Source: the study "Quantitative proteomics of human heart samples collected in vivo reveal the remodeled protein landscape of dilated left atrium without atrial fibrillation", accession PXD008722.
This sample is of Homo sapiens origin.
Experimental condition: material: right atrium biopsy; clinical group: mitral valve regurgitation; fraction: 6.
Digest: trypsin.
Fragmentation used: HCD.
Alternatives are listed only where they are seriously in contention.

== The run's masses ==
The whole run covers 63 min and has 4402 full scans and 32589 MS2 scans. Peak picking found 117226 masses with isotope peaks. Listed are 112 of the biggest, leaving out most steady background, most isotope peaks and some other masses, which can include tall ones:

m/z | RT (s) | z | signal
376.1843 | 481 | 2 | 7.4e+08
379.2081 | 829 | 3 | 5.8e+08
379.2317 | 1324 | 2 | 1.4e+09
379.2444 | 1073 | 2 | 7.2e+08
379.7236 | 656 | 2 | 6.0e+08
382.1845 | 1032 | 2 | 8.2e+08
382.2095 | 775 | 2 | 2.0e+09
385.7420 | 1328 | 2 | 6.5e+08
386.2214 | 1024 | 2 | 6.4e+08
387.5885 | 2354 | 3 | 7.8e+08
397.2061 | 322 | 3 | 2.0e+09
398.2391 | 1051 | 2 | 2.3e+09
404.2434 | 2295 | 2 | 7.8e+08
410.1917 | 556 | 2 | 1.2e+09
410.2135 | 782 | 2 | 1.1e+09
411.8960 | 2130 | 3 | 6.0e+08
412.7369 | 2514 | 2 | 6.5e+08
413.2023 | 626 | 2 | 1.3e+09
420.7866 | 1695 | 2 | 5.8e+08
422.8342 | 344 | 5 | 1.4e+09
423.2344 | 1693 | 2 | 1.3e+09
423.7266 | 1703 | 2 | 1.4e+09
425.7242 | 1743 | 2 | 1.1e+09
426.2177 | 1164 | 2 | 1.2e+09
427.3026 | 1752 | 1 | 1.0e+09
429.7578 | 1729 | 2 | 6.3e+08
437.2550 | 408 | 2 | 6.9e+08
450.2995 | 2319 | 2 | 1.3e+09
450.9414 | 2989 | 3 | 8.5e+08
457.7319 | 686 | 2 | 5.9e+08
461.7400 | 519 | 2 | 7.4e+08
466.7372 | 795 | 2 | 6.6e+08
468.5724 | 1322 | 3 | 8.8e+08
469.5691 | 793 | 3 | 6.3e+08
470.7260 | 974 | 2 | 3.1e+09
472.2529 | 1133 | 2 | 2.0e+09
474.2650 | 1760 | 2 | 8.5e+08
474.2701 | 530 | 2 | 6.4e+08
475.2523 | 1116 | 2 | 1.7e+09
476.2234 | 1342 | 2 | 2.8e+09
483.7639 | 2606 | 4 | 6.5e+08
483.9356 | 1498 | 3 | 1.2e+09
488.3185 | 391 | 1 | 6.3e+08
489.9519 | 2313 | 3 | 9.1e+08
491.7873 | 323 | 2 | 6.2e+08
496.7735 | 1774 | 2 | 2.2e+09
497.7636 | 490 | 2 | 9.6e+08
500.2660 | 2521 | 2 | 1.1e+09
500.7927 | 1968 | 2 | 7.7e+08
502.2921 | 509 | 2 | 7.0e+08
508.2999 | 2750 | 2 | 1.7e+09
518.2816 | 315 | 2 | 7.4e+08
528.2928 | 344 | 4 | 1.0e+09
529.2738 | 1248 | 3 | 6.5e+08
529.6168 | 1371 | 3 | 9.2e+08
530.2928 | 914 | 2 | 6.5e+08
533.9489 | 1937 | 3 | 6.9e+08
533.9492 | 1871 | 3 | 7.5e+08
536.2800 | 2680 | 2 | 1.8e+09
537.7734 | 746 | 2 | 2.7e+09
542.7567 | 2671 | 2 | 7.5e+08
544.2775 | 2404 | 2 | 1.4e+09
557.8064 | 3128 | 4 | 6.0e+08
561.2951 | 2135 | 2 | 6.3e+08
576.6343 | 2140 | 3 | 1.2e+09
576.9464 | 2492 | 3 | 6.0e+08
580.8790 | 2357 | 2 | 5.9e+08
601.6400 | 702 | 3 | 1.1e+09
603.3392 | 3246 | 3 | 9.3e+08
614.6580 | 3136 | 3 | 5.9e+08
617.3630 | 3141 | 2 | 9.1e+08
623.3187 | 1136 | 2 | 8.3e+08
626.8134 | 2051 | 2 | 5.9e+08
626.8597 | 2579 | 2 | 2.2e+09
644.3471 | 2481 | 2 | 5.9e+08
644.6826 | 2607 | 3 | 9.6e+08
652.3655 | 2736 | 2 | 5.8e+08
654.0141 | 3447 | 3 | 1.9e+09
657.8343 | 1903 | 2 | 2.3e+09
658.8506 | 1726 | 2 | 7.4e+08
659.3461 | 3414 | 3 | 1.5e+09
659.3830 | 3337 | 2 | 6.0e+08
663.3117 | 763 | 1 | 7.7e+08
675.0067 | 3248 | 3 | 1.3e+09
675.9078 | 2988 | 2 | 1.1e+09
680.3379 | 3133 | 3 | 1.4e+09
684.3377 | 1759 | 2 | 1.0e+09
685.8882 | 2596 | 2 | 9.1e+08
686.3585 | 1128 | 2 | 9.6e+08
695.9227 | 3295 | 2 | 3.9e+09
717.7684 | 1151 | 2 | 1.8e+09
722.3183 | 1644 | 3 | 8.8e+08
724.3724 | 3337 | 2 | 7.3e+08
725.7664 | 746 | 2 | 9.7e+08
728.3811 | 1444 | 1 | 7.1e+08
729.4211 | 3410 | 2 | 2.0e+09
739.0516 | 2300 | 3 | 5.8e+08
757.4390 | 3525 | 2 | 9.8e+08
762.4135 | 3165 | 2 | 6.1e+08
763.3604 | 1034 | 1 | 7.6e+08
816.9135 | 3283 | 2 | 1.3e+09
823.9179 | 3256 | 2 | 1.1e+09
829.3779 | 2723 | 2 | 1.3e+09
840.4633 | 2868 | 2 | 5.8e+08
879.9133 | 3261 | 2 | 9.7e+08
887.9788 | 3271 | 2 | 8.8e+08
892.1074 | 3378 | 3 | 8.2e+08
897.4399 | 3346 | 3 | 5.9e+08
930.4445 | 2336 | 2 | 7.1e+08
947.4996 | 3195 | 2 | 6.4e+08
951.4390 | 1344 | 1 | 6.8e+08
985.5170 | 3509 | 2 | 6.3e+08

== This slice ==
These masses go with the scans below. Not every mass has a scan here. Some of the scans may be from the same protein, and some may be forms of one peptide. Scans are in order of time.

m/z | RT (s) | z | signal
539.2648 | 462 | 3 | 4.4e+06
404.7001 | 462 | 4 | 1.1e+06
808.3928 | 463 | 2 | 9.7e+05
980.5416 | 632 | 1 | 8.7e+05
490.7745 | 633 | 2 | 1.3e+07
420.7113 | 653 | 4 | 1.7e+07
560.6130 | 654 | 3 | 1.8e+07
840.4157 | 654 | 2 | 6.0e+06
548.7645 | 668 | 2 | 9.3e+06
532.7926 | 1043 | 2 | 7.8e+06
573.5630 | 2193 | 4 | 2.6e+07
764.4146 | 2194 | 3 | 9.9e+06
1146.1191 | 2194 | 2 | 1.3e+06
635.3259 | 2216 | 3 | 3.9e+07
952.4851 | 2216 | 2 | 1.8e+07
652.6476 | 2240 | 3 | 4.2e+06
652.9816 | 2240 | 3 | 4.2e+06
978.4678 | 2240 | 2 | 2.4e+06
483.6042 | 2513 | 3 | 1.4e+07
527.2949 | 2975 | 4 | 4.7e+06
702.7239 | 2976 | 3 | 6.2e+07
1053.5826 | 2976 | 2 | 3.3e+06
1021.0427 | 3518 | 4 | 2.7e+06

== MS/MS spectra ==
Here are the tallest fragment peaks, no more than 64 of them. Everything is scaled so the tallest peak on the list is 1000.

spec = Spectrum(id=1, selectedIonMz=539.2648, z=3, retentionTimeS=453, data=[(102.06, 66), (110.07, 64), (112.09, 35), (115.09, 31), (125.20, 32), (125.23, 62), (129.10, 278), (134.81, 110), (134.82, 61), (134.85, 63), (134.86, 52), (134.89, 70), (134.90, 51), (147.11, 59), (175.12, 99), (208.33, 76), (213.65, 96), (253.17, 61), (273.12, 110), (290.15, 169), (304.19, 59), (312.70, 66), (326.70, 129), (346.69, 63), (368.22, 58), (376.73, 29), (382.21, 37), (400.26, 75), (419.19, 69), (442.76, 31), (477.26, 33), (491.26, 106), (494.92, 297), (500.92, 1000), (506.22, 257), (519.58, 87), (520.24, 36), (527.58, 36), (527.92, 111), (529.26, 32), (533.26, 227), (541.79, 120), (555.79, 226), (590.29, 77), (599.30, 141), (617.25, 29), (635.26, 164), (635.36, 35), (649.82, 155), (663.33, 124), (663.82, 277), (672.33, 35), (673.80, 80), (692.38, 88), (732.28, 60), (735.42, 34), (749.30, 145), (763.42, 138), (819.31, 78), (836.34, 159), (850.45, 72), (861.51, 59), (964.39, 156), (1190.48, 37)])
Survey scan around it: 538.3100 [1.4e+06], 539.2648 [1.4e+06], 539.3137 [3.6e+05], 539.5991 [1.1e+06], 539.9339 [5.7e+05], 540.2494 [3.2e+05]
Peptide candidates:
- LRRPEGASNESERD, probability 99%
Identified fragments:
663.82  b12++
506.22  y4+
533.26  p-H2O+++
555.79  b10++
290.15  y2+
635.26  y5+
836.34  y7+
964.39  y9+
749.30  y6+
599.30  b11++
763.42  b7-NH3+
326.70  b5++
273.12  y2-NH3+
491.26  b9++
213.65  b3++
692.38  b6-NH3+
673.80  y12++
819.31  y7-NH3+
590.29  b11-H2O++
850.45  b8-NH3+
419.19  y3+
102.06  imm. E
346.69  b6-NH3++
253.17  b2-NH3+
732.28  y6-NH3+
382.21  b7-NH3++
1190.48  y11+
112.09  imm. R-NH3
635.36  b5-NH3+
617.25  y5-H2O+

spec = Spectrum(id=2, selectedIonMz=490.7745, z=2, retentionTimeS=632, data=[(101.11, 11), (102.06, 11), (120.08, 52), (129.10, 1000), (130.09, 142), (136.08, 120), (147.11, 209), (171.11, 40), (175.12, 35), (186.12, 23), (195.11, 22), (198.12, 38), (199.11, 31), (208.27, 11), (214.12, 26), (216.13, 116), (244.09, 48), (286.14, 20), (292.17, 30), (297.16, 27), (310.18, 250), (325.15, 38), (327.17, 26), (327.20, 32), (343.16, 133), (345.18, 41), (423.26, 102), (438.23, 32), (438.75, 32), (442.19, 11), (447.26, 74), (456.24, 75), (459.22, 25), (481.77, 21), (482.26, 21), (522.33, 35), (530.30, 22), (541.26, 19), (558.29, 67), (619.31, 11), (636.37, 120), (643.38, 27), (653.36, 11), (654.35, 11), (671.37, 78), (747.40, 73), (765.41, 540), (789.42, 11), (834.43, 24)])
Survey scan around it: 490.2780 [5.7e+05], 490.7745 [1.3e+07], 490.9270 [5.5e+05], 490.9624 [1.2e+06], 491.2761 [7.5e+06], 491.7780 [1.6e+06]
Peptide candidates:
- SKENVLYK, probability 99%
Identified fragments:
129.10  y1-H2O+
765.41  y6+
310.18  y2+
147.11  y1+
130.09  y1-NH3+
343.16  internal ENV
136.08  imm. Y
636.37  y5+
216.13  b2+
423.26  y3+
671.37  b6+
456.24  internal ENVL
447.26  y7++
747.40  y6-H2O+
558.29  b5+
244.09  internal EN
345.18  b3+
198.12  b2-H2O+
325.15  internal ENV-H2O
522.33  y4+
438.75  y7-NH3++
327.20  internal NVL
199.11  b2-NH3+
292.17  y2-H2O+
643.38  a6+
214.12  internal NV
327.17  b3-H2O+
459.22  b4+
834.43  b7+
186.12  internal NV-CO
530.30  a5+
481.77  p-H2O++
482.26  p-NH3++
541.26  b5-NH3+
101.11  imm. K
442.19  b4-NH3+
653.36  b6-H2O+
102.06  imm. E
654.35  b6-NH3+

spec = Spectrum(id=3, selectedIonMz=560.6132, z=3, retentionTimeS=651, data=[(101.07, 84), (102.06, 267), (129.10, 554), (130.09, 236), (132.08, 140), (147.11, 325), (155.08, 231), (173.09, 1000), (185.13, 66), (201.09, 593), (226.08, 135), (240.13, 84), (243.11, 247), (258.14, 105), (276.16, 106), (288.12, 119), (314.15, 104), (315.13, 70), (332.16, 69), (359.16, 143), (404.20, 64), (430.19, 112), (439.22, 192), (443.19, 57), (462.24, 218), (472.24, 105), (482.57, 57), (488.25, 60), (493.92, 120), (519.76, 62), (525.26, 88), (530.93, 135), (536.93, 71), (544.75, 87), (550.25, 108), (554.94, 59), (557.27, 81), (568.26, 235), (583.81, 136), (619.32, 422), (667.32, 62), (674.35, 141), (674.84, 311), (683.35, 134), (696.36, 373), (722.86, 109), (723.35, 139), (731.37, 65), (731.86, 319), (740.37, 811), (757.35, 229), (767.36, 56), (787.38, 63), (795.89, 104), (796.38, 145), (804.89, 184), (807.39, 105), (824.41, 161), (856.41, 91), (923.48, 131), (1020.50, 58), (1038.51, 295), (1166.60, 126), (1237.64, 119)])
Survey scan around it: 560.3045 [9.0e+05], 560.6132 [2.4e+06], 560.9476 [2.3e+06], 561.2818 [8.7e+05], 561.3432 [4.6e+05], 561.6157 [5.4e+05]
Peptide candidates:
- AENQAKDVQKEYEK, probability 99%
Identified fragments:
173.09  a2+
740.37  y12++
201.09  b2+
129.10  y1-H2O+
619.32  y10++
696.36  y5+
147.11  y1+
731.86  y12-NH3++
674.84  y11-NH3++
1038.51  y8+
102.06  imm. E
243.11  internal NQ
130.09  y1-NH3+
568.26  y4+
757.35  b7+
462.24  y7++
439.22  y3+
804.89  y13++
824.41  y6+
796.38  y13-NH3++
674.35  y11-H2O++
583.81  y9++
683.35  y11++
923.48  y7+
1166.60  y9+
493.92  y12+++
1237.64  y10+
550.25  y4-H2O+
276.16  y2+
258.14  y2-H2O+
807.39  y6-NH3+
314.15  internal NQA
795.89  y13-H2O++
856.41  b8+
101.07  imm. Q
536.93  y13+++
315.13  b3+
731.37  y12-H2O++
404.20  y6-NH3++
519.76  y8++
554.94  p-NH3+++
1020.50  y8-H2O+
443.19  b4+
767.36  b13++

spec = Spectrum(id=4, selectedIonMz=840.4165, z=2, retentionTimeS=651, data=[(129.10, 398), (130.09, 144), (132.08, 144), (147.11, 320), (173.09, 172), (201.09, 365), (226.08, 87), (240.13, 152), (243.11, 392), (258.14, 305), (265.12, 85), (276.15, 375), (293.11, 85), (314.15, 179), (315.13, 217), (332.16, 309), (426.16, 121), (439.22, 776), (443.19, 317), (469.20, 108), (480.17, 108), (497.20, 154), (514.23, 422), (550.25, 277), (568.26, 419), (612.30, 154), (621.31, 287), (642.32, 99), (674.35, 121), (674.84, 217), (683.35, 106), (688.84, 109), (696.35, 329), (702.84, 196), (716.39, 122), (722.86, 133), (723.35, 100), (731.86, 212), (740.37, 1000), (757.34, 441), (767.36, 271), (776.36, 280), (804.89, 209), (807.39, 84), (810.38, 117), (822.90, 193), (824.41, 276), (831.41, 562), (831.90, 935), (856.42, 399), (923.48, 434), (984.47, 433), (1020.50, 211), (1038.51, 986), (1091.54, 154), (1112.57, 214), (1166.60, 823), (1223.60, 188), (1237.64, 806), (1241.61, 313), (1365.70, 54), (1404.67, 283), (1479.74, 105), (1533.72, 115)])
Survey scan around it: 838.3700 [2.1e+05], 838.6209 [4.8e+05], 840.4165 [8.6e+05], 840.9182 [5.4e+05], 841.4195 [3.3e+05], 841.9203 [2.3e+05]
The same neutral mass as scan 3, in a different charge state and at about the same time. The peaks in common include that scan's y6+, y7+, y8+, y9+, y10+, y11++, y12++ and y13++.
Peptide candidates:
- AENQAKDVQKEYEK, probability 99%
Identified fragments:
740.37  y12++
1038.51  y8+
831.90  p-NH3++
1166.60  y9+
1237.64  y10+
439.22  y3+
831.41  p-H2O++
757.34  b7+
923.48  y7+
984.47  b9+
514.23  b5+
568.26  y4+
856.42  b8+
129.10  y1-H2O+
243.11  internal NQ
276.15  y2+
201.09  b2+
696.35  y5+
147.11  y1+
443.19  b4+
1241.61  b11+
258.14  y2-H2O+
621.31  b11++
1404.67  b12+
550.25  y4-H2O+
824.41  y6+
767.36  b13++
315.13  b3+
674.84  y11-NH3++
1112.57  b10+
731.86  y12-NH3++
1020.50  y8-H2O+
804.89  y13++
702.84  b12++
1223.60  b11-H2O+
314.15  internal NQA
173.09  a2+
612.30  b11-H2O++
497.20  b5-NH3+
130.09  y1-NH3+
426.16  b4-NH3+
674.35  y11-H2O++
1533.72  b13+
683.35  y11++
1479.74  y12+
642.32  b6+
293.11  internal EY
265.12  internal EY-CO
807.39  y6-NH3+
1365.70  y11+

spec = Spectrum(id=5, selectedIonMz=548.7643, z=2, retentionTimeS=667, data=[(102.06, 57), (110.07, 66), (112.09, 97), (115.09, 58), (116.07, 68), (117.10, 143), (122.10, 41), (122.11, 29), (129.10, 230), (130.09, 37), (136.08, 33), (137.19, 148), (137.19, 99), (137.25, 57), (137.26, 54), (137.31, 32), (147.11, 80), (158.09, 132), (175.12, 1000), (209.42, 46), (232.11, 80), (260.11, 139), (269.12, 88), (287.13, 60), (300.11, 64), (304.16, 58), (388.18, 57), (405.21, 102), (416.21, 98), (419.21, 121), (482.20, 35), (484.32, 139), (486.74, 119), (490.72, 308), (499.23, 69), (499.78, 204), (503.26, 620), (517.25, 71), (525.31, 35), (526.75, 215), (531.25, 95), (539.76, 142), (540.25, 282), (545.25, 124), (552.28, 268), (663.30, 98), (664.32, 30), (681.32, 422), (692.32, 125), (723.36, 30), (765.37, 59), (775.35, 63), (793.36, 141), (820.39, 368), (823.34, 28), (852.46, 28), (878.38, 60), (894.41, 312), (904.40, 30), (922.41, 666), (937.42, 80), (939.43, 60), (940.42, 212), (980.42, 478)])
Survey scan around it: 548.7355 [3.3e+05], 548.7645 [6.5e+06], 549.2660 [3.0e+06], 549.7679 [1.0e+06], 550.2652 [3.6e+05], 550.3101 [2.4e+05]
Peptide candidates:
- VC(cam)REFTER, probability 99%
Identified fragments:
175.12  y1+
922.41  b7+
980.42  y7-NH3+
681.32  y5+
820.39  y6-NH3+
894.41  a7+
490.72  y7-NH3++
540.25  p-NH3++
552.28  y4+
539.76  p-H2O++
793.36  b6+
260.11  b2+
158.09  y1-NH3+
692.32  b5+
545.25  b4+
419.21  y6++
405.21  y3+
663.30  y5-H2O+
416.21  b3+
112.09  imm. R-NH3
232.11  a2+
517.25  a4+
499.23  y7++
775.35  b6-H2O+
287.13  y2-NH3+
765.37  a6+
304.16  y2+
388.18  y3-NH3+
102.06  imm. E
904.40  b7-H2O+
664.32  a5+

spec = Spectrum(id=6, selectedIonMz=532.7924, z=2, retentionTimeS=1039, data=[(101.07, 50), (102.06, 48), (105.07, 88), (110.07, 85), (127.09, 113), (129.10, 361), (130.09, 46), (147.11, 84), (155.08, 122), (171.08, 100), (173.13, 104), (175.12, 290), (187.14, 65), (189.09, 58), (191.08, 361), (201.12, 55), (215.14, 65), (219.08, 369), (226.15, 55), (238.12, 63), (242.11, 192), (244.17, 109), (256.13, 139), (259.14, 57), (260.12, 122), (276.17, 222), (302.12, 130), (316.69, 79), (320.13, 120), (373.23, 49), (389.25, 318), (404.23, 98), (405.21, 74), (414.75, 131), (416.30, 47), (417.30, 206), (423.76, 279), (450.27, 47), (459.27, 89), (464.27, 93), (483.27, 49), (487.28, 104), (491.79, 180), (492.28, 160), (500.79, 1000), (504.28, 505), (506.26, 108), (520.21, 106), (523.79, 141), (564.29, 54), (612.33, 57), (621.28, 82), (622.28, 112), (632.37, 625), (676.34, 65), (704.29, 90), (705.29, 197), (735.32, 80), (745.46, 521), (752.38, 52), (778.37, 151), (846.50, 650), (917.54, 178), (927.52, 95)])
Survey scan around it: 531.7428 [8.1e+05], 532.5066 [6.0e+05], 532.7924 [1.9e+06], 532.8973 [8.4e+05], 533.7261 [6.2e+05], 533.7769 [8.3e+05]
Peptide candidates:
- M(ox)ATLKDITR, probability 99%
Identified fragments:
500.79  p-CH4SO++
846.50  y7+
632.37  y5+
745.46  y6+
504.28  y4+
219.08  b2+
191.08  a2+
389.25  y3+
175.12  y1+
423.76  y7++
276.17  y2+
917.54  y8+
523.79  p-H2O++
256.13  b3-CH4SO+
414.75  y7-H2O++
302.12  b3-H2O+
155.08  b2-CH4SO+
320.13  b3+
459.27  y8++
316.69  y5++
215.14  internal TL
187.14  internal TL-CO
676.34  b6+
259.14  y2-NH3+
612.33  b6-CH4SO+
373.23  y6++
450.27  y8-H2O++

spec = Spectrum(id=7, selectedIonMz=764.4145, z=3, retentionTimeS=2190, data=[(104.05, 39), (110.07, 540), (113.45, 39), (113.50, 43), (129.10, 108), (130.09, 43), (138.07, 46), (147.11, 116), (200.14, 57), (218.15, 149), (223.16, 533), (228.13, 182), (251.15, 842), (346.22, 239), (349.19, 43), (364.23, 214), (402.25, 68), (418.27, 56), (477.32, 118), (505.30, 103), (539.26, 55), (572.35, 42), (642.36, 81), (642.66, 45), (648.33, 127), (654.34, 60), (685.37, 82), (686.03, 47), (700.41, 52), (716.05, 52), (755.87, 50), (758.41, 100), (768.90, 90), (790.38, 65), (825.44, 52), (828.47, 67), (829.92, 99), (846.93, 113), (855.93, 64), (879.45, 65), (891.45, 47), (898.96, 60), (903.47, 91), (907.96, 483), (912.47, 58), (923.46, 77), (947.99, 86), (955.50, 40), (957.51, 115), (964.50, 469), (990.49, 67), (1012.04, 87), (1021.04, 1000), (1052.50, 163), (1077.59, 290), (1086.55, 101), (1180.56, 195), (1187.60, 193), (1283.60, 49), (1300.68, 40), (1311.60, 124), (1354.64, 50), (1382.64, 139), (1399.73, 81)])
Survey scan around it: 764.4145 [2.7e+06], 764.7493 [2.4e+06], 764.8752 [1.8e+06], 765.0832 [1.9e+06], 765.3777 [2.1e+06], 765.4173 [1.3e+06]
Peptide candidates:
- HLLIGVSSDRGLC(cam)GAIHSSIAK, probability 99%
Identified fragments:
1021.04  y20++
251.15  b2+
110.07  imm. H
223.16  a2+
907.96  y18++
964.50  y19++
1077.59  y21++
346.22  b3-H2O+
364.23  b3+
218.15  y2+
477.32  b4+
147.11  y1+
129.10  y1-H2O+
505.30  y5+
758.41  p-H2O+++
829.92  y16++
768.90  b15++
1012.04  y20-H2O++
685.37  y13++
642.36  y6+
879.45  y17++
898.96  y18-H2O++
200.14  y2-H2O+
418.27  y4+
825.44  b16++
130.09  y1-NH3+
955.50  y19-H2O++

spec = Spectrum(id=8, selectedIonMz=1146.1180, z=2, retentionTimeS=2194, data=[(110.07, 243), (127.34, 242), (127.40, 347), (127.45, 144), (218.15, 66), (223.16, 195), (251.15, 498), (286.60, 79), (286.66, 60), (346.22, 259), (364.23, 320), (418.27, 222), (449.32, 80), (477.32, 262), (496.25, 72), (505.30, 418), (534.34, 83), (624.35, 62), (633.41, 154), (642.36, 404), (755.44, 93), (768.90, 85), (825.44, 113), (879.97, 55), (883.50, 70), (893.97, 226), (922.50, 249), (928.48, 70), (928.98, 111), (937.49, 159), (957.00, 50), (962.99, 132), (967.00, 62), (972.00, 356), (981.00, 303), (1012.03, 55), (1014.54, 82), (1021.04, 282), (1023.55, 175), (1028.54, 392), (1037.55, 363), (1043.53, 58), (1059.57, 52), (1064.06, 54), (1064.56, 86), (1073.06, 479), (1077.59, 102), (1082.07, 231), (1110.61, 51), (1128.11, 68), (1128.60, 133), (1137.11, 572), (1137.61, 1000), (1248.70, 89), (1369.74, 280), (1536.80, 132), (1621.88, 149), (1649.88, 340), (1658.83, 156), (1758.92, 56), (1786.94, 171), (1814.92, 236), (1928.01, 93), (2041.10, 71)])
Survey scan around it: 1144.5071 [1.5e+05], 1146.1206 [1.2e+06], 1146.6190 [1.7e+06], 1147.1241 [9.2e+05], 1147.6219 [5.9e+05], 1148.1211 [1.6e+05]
The same neutral mass as scan 7, at another charge and at about the same time. Recurring here: that scan's b15++, b16++, y2+, y4+, y5+, y6+, y20++ and y21++.
Peptide candidates:
- HLLIGVSSDRGLC(cam)GAIHSSIAK, probability 99%
Identified fragments:
1137.61  p-NH3++
1137.11  p-H2O++
251.15  b2+
1073.06  b21++
505.30  y5+
642.36  y6+
1028.54  b20-H2O++
1037.55  b20++
972.00  b19-H2O++
1649.88  b16+
364.23  b3+
981.00  b19++
1021.04  y20++
1369.74  y13+
477.32  b4+
346.22  b3-H2O+
922.50  b9+
110.07  imm. H
1814.92  y18+
893.97  b17++
418.27  y4+
223.16  a2+
1786.94  b17+
937.49  b18++
1658.83  y16+
633.41  b6+
1621.88  a16+
1536.80  b15+
825.44  b16++
928.98  b18-NH3++
1077.59  y21++
1928.01  y19+
755.44  y7+
1248.70  b12+
1064.56  b21-NH3++
768.90  b15++
534.34  b5+
449.32  a4+
2041.10  y20+
883.50  y9+
928.48  b18-H2O++
218.15  y2+
624.35  y6-H2O+
1043.53  y10+
1012.03  y20-H2O++
1064.06  b21-H2O++

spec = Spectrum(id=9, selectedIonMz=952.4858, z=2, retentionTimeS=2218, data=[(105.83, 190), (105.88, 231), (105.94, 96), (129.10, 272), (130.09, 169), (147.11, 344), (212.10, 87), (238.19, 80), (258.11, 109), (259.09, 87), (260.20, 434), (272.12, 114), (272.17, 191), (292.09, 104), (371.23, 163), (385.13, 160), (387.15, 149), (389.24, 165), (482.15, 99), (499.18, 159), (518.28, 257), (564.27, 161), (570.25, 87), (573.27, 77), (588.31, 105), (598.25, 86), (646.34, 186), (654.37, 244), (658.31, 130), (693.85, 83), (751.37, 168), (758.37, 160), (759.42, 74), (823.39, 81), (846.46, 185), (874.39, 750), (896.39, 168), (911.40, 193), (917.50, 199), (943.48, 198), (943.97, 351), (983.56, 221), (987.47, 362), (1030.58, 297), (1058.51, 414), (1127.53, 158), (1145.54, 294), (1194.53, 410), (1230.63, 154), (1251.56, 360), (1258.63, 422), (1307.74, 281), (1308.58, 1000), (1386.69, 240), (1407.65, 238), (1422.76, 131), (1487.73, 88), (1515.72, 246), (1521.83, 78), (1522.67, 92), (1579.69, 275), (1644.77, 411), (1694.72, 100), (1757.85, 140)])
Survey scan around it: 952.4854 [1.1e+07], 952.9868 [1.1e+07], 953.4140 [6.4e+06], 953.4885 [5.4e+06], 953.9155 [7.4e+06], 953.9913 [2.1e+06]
Peptide candidates:
- VASERDTDIASLQEELK, probability 99%
Identified fragments:
874.39  b8+
260.20  y2+
1258.63  b12+
1058.51  b10+
1644.77  b15+
987.47  b9+
943.97  p-NH3++
147.11  y1+
1030.58  y9+
1145.54  b11+
129.10  y1-H2O+
518.28  y4+
1515.72  b14+
1386.69  b13+
917.50  y8+
943.48  p-H2O++
646.34  y5+
846.46  y7+
130.09  y1-NH3+
389.24  y3+
371.23  y3-H2O+
564.27  b11-H2O++
758.37  b14++
1127.53  b11-H2O+
1230.63  a12+
387.15  internal QEE
1757.85  b16+
658.31  b6+
258.11  internal QE
1487.73  a14+
259.09  internal EE
693.85  b13++
573.27  b11++
759.42  y6+
Probable second peptide in the scan: NPDGDVGGPWC(cam)YTTNPR, charge 2, m/z 953.41; its peaks: b2+ 212.10, y2+ 272.17, b5+ 499.18, y5+ 588.31, b6+ 598.25, y6+ 751.37, y7+ 911.40, y9+ 1194.53, y10+ 1251.56, y11+ 1308.58, y12+ 1407.65, y13+ 1522.67, y14+ 1579.69, y15+ 1694.72

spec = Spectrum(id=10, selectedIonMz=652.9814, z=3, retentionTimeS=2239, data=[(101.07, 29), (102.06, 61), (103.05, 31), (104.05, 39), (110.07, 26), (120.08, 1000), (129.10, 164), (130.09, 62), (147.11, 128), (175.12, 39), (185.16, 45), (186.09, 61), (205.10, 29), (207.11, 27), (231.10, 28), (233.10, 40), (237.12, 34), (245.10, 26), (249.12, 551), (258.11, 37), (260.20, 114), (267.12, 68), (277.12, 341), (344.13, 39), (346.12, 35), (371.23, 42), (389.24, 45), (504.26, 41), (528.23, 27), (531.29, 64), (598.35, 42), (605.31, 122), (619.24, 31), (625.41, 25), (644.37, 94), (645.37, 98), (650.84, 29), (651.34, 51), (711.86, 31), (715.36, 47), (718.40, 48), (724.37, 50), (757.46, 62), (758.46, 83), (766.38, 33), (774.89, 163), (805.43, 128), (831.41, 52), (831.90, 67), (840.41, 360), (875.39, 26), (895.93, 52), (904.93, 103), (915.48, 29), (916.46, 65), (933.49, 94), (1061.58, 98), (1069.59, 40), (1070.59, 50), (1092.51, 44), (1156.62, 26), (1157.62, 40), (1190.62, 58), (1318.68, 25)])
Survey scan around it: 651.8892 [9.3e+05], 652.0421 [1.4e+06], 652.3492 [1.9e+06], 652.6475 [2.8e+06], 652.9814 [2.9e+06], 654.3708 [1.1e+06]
Peptide candidates:
- FEMTEQEKQSITDELK at M+1, probability 99%
Identified fragments:
120.08  imm. F
249.12  a2+
840.41  y14++
277.12  b2+
129.10  y1-H2O+
774.89  y13++
147.11  y1+
805.43  y7+
605.31  y5+
260.20  y2+
904.93  y15++
1061.58  y9+
933.49  y8+
831.90  y14-NH3++
916.46  y8-NH3+
531.29  y9++
130.09  y1-NH3+
102.06  imm. E
1190.62  y10+
895.93  y15-H2O++
831.41  y14-H2O++
651.34  y11-NH3++
724.37  y12++
718.40  y6+
715.36  y12-H2O++
389.24  y3+
371.23  y3-H2O+
504.26  y4+
233.10  internal MT
104.05  imm. M
258.11  internal EQ
346.12  internal TDE
766.38  y13-NH3++
650.84  y11-H2O++
101.07  imm. Q
915.48  y8-H2O+
205.10  internal MT-CO
231.10  internal TE
1318.68  y11+

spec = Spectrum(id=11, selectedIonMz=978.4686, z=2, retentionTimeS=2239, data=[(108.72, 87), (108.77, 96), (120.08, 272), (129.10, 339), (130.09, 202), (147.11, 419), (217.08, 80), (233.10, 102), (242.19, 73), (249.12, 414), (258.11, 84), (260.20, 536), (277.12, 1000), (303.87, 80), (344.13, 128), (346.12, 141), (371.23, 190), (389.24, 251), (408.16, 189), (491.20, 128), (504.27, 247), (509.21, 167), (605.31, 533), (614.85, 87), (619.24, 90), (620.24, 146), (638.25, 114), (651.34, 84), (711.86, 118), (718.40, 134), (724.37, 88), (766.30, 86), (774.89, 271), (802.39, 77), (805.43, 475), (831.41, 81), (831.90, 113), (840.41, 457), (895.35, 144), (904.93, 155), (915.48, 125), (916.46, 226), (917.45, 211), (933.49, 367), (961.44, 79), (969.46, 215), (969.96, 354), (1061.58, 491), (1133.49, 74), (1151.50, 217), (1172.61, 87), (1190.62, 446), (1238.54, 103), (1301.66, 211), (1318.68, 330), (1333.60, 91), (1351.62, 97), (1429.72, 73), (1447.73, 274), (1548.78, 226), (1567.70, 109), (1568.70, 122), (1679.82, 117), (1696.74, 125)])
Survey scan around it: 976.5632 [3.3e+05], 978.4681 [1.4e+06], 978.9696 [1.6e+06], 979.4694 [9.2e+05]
Peptide candidates:
- FEMTEQEKQSITDELK, probability 99%
Identified fragments:
277.12  b2+
260.20  y2+
605.31  y5+
1061.58  y9+
805.43  y7+
840.41  y14++
1190.62  y10+
147.11  y1+
249.12  a2+
933.49  y8+
969.96  p-NH3++
129.10  y1-H2O+
1318.68  y11+
1447.73  y12+
120.08  imm. F
774.89  y13++
389.24  y3+
504.27  y4+
1548.78  y13+
916.46  y8-NH3+
1151.50  b9+
969.46  p-H2O++
1301.66  y11-NH3+
130.09  y1-NH3+
371.23  y3-H2O+
408.16  b3+
509.21  b4+
904.93  y15++
620.24  b5-H2O+
895.35  b7+
346.12  internal TDE
718.40  y6+
491.20  b4-H2O+
915.48  y8-H2O+
1696.74  b14+
1568.70  b13+ isotope
1679.82  y14+
638.25  b5+
831.90  y14-NH3++
1567.70  b13+
1238.54  b10+
233.10  internal MT
1351.62  b11+
1333.60  b11-H2O+
724.37  y12++
1172.61  y10-H2O+
766.30  b6+
651.34  y11-NH3++
258.11  internal EQ
831.41  y14-H2O++
217.08  internal TD
1133.49  b9-H2O+
242.19  y2-H2O+
1429.72  y12-H2O+

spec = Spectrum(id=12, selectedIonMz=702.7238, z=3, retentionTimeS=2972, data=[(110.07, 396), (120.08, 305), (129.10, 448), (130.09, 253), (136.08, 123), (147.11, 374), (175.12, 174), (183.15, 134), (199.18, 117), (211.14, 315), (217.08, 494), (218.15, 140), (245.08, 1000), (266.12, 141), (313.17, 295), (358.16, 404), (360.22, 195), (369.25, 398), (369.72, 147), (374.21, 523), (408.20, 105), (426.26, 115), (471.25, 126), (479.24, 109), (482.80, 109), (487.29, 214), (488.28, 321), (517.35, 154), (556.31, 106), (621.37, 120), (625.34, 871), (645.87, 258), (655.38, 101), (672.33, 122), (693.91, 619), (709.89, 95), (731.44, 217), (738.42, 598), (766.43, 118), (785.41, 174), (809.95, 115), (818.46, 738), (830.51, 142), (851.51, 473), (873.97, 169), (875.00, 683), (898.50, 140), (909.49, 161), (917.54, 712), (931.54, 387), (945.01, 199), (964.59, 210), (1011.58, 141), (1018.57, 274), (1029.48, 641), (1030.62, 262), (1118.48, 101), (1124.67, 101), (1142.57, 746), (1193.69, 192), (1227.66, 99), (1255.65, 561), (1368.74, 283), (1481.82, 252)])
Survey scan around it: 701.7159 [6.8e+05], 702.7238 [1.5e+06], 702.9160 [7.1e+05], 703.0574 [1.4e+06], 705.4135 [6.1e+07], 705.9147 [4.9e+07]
Peptide candidates:
- DELLSARDEILLLHQAAAK, probability 99%
Identified fragments:
245.08  b2+
625.34  y6+
1142.57  b10+
818.46  y15++
875.00  y16++
1029.48  b9+
738.42  y7+
1255.65  b11+
217.08  a2+
851.51  y8+
129.10  y1-H2O+
358.16  b3+
110.07  imm. H
931.54  y17++
147.11  y1+
488.28  y5+
313.17  y6++
1368.74  b12+
130.09  y1-NH3+
1481.82  b13+
964.59  y9+
945.01  b17++
360.22  y4+
785.41  b7+
873.97  b15++
909.49  b16++
369.72  y7++
266.12  internal HQ
218.15  y2+
621.37  y17+++
766.43  y14-NH3++
809.95  b14++
426.26  y8++
482.80  y9++
408.20  internal HQAA
1227.66  a11+

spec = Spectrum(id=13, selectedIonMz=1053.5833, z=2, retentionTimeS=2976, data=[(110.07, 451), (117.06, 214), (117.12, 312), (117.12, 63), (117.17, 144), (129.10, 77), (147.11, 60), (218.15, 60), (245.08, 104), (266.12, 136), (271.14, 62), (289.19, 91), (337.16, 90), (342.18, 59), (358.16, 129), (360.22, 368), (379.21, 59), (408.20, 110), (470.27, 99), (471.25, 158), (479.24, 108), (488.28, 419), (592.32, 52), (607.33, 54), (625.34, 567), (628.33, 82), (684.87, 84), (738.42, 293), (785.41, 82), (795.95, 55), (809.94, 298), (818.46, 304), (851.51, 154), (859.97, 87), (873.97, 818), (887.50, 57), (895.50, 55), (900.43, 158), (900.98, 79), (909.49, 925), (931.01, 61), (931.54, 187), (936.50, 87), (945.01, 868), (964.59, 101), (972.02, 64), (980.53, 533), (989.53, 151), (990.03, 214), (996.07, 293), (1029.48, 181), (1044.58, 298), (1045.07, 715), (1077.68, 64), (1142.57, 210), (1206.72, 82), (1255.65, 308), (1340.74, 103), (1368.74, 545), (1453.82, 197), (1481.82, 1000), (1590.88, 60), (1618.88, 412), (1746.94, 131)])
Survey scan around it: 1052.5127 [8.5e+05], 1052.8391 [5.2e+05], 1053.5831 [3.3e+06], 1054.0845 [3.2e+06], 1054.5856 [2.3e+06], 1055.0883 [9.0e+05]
Same neutral mass as scan 12, in a different charge state and at about the same time. Recurring here: scan 12's y4+, y5+, y6+, y7+, y8+, y9+, y15++ and y17++.
Peptide candidates:
- DELLSARDEILLLHQAAAK, probability 99%
Identified fragments:
1481.82  b13+
909.49  b16++
945.01  b17++
873.97  b15++
1045.07  p-NH3++
625.34  y6+
1368.74  b12+
980.53  b18++
110.07  imm. H
488.28  y5+
1618.88  b14+
360.22  y4+
1255.65  b11+
818.46  y15++
809.94  b14++
1044.58  p-H2O++
738.42  y7+
996.07  y18++
1142.57  b10+
1453.82  a13+
931.54  y17++
1029.48  b9+
471.25  y5-NH3+
900.43  b8+
851.51  y8+
266.12  internal HQ
1746.94  b15+
358.16  b3+
408.20  internal HQAA
245.08  b2+
1340.74  a12+
964.59  y9+
289.19  y3+
337.16  internal HQA
936.50  b17-NH3++
684.87  b12++
628.33  b11++
785.41  b7+
1206.72  y11+
900.98  b16-NH3++
129.10  y1-H2O+
1077.68  y10+
972.02  b18-NH3++
271.14  internal QAA
147.11  y1+
218.15  y2+
1590.88  a14+
342.18  internal QAAA
379.21  internal LHQ

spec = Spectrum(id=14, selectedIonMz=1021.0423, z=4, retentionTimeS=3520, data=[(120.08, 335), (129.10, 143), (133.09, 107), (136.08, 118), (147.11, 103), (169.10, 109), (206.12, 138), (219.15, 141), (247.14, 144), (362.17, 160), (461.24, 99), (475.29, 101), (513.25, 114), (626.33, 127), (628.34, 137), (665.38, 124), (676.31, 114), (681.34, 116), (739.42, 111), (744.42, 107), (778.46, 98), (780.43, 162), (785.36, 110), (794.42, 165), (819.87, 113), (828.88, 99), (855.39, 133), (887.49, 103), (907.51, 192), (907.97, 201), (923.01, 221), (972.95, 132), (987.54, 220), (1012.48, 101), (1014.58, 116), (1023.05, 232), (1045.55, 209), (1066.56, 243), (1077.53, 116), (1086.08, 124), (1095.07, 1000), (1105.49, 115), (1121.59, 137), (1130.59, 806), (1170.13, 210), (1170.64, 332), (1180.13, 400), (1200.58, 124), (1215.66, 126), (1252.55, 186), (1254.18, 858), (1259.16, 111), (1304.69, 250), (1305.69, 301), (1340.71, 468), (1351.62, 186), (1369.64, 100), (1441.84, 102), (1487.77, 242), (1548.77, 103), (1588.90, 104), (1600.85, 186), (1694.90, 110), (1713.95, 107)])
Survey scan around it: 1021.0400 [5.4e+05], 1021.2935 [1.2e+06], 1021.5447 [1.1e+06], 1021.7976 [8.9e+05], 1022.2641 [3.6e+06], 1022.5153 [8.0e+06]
Peptide candidates:
- FVDVLGLEEESLGSVPAPAC(cam)ALLLLFPLTAQHENFRK, probability 90%
Identified fragments:
1254.18  y22++
1340.71  y11+
120.08  imm. F
1170.64  y20++ isotope
1487.77  y12+
1170.13  y20++
1600.85  y13+
780.43  y20+++
362.17  b3+
247.14  b2+
129.10  y1-H2O+
219.15  a2+
626.33  internal PAC(cam)ALL
1200.58  b11-H2O+
1086.08  y18++
513.25  internal PAC(cam)AL
1694.90  b32++
1713.95  y14+
744.42  b7+
147.11  y1+
461.24  b4+

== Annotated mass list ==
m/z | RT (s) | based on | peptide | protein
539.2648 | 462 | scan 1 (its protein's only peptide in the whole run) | LRRPEGASNESERD | PEX14 (rests on one peptide)
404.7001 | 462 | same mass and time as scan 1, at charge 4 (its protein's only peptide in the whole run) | LRRPEGASNESERD | PEX14 (rests on one peptide)
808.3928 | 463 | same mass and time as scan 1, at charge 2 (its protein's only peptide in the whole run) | LRRPEGASNESERD | PEX14 (rests on one peptide)
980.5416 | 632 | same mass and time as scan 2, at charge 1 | SKENVLYK | PSMC1
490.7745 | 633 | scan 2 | SKENVLYK | PSMC1
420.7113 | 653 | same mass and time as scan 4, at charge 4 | AENQAKDVQKEYEK | SLMAP
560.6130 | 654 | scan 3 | AENQAKDVQKEYEK | SLMAP
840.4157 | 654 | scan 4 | AENQAKDVQKEYEK | SLMAP
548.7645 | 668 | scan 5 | VC(cam)REFTER | UCHL1
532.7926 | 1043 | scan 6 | M(ox)ATLKDITR | ATP5F1C
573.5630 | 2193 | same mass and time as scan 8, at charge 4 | HLLIGVSSDRGLC(cam)GAIHSSIAK | ATP5F1C
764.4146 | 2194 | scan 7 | HLLIGVSSDRGLC(cam)GAIHSSIAK | ATP5F1C
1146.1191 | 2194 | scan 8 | HLLIGVSSDRGLC(cam)GAIHSSIAK | ATP5F1C
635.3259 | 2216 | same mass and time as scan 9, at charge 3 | VASERDTDIASLQEELK | SLMAP
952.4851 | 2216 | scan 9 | VASERDTDIASLQEELK | SLMAP
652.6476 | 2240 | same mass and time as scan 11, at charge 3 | FEMTEQEKQSITDELK | SLMAP
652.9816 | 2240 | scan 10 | FEMTEQEKQSITDELK at M+1 | SLMAP
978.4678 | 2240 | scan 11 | FEMTEQEKQSITDELK | SLMAP
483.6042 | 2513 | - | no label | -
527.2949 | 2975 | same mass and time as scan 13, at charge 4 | DELLSARDEILLLHQAAAK | SLMAP
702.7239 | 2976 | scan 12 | DELLSARDEILLLHQAAAK | SLMAP
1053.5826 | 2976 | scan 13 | DELLSARDEILLLHQAAAK | SLMAP
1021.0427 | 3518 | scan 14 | FVDVLGLEEESLGSVPAPAC(cam)ALLLLFPLTAQHENFRK | UCHL1

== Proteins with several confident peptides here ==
- Scans 3, 4, 9, 10, 11, 12 and 13: 4 peptides of Sarcolemmal membrane-associated protein (SLMAP, Q14BN4). These scans cover residues 575-610, 743-756 and 768-783 of its 828 residues.
- Scans 5 and 14: 2 peptides of Ubiquitin carboxyl-terminal hydrolase isozyme L1 (UCHL1, P09936). These scans cover residues 28-64 and 200-207 of its 223 residues.
- Scans 6, 7 and 8: 2 peptides of ATP synthase F(1) complex subunit gamma, mitochondrial (ATP5F1C, P36542). These scans cover residues 25-33 and 91-112 of its 298 residues.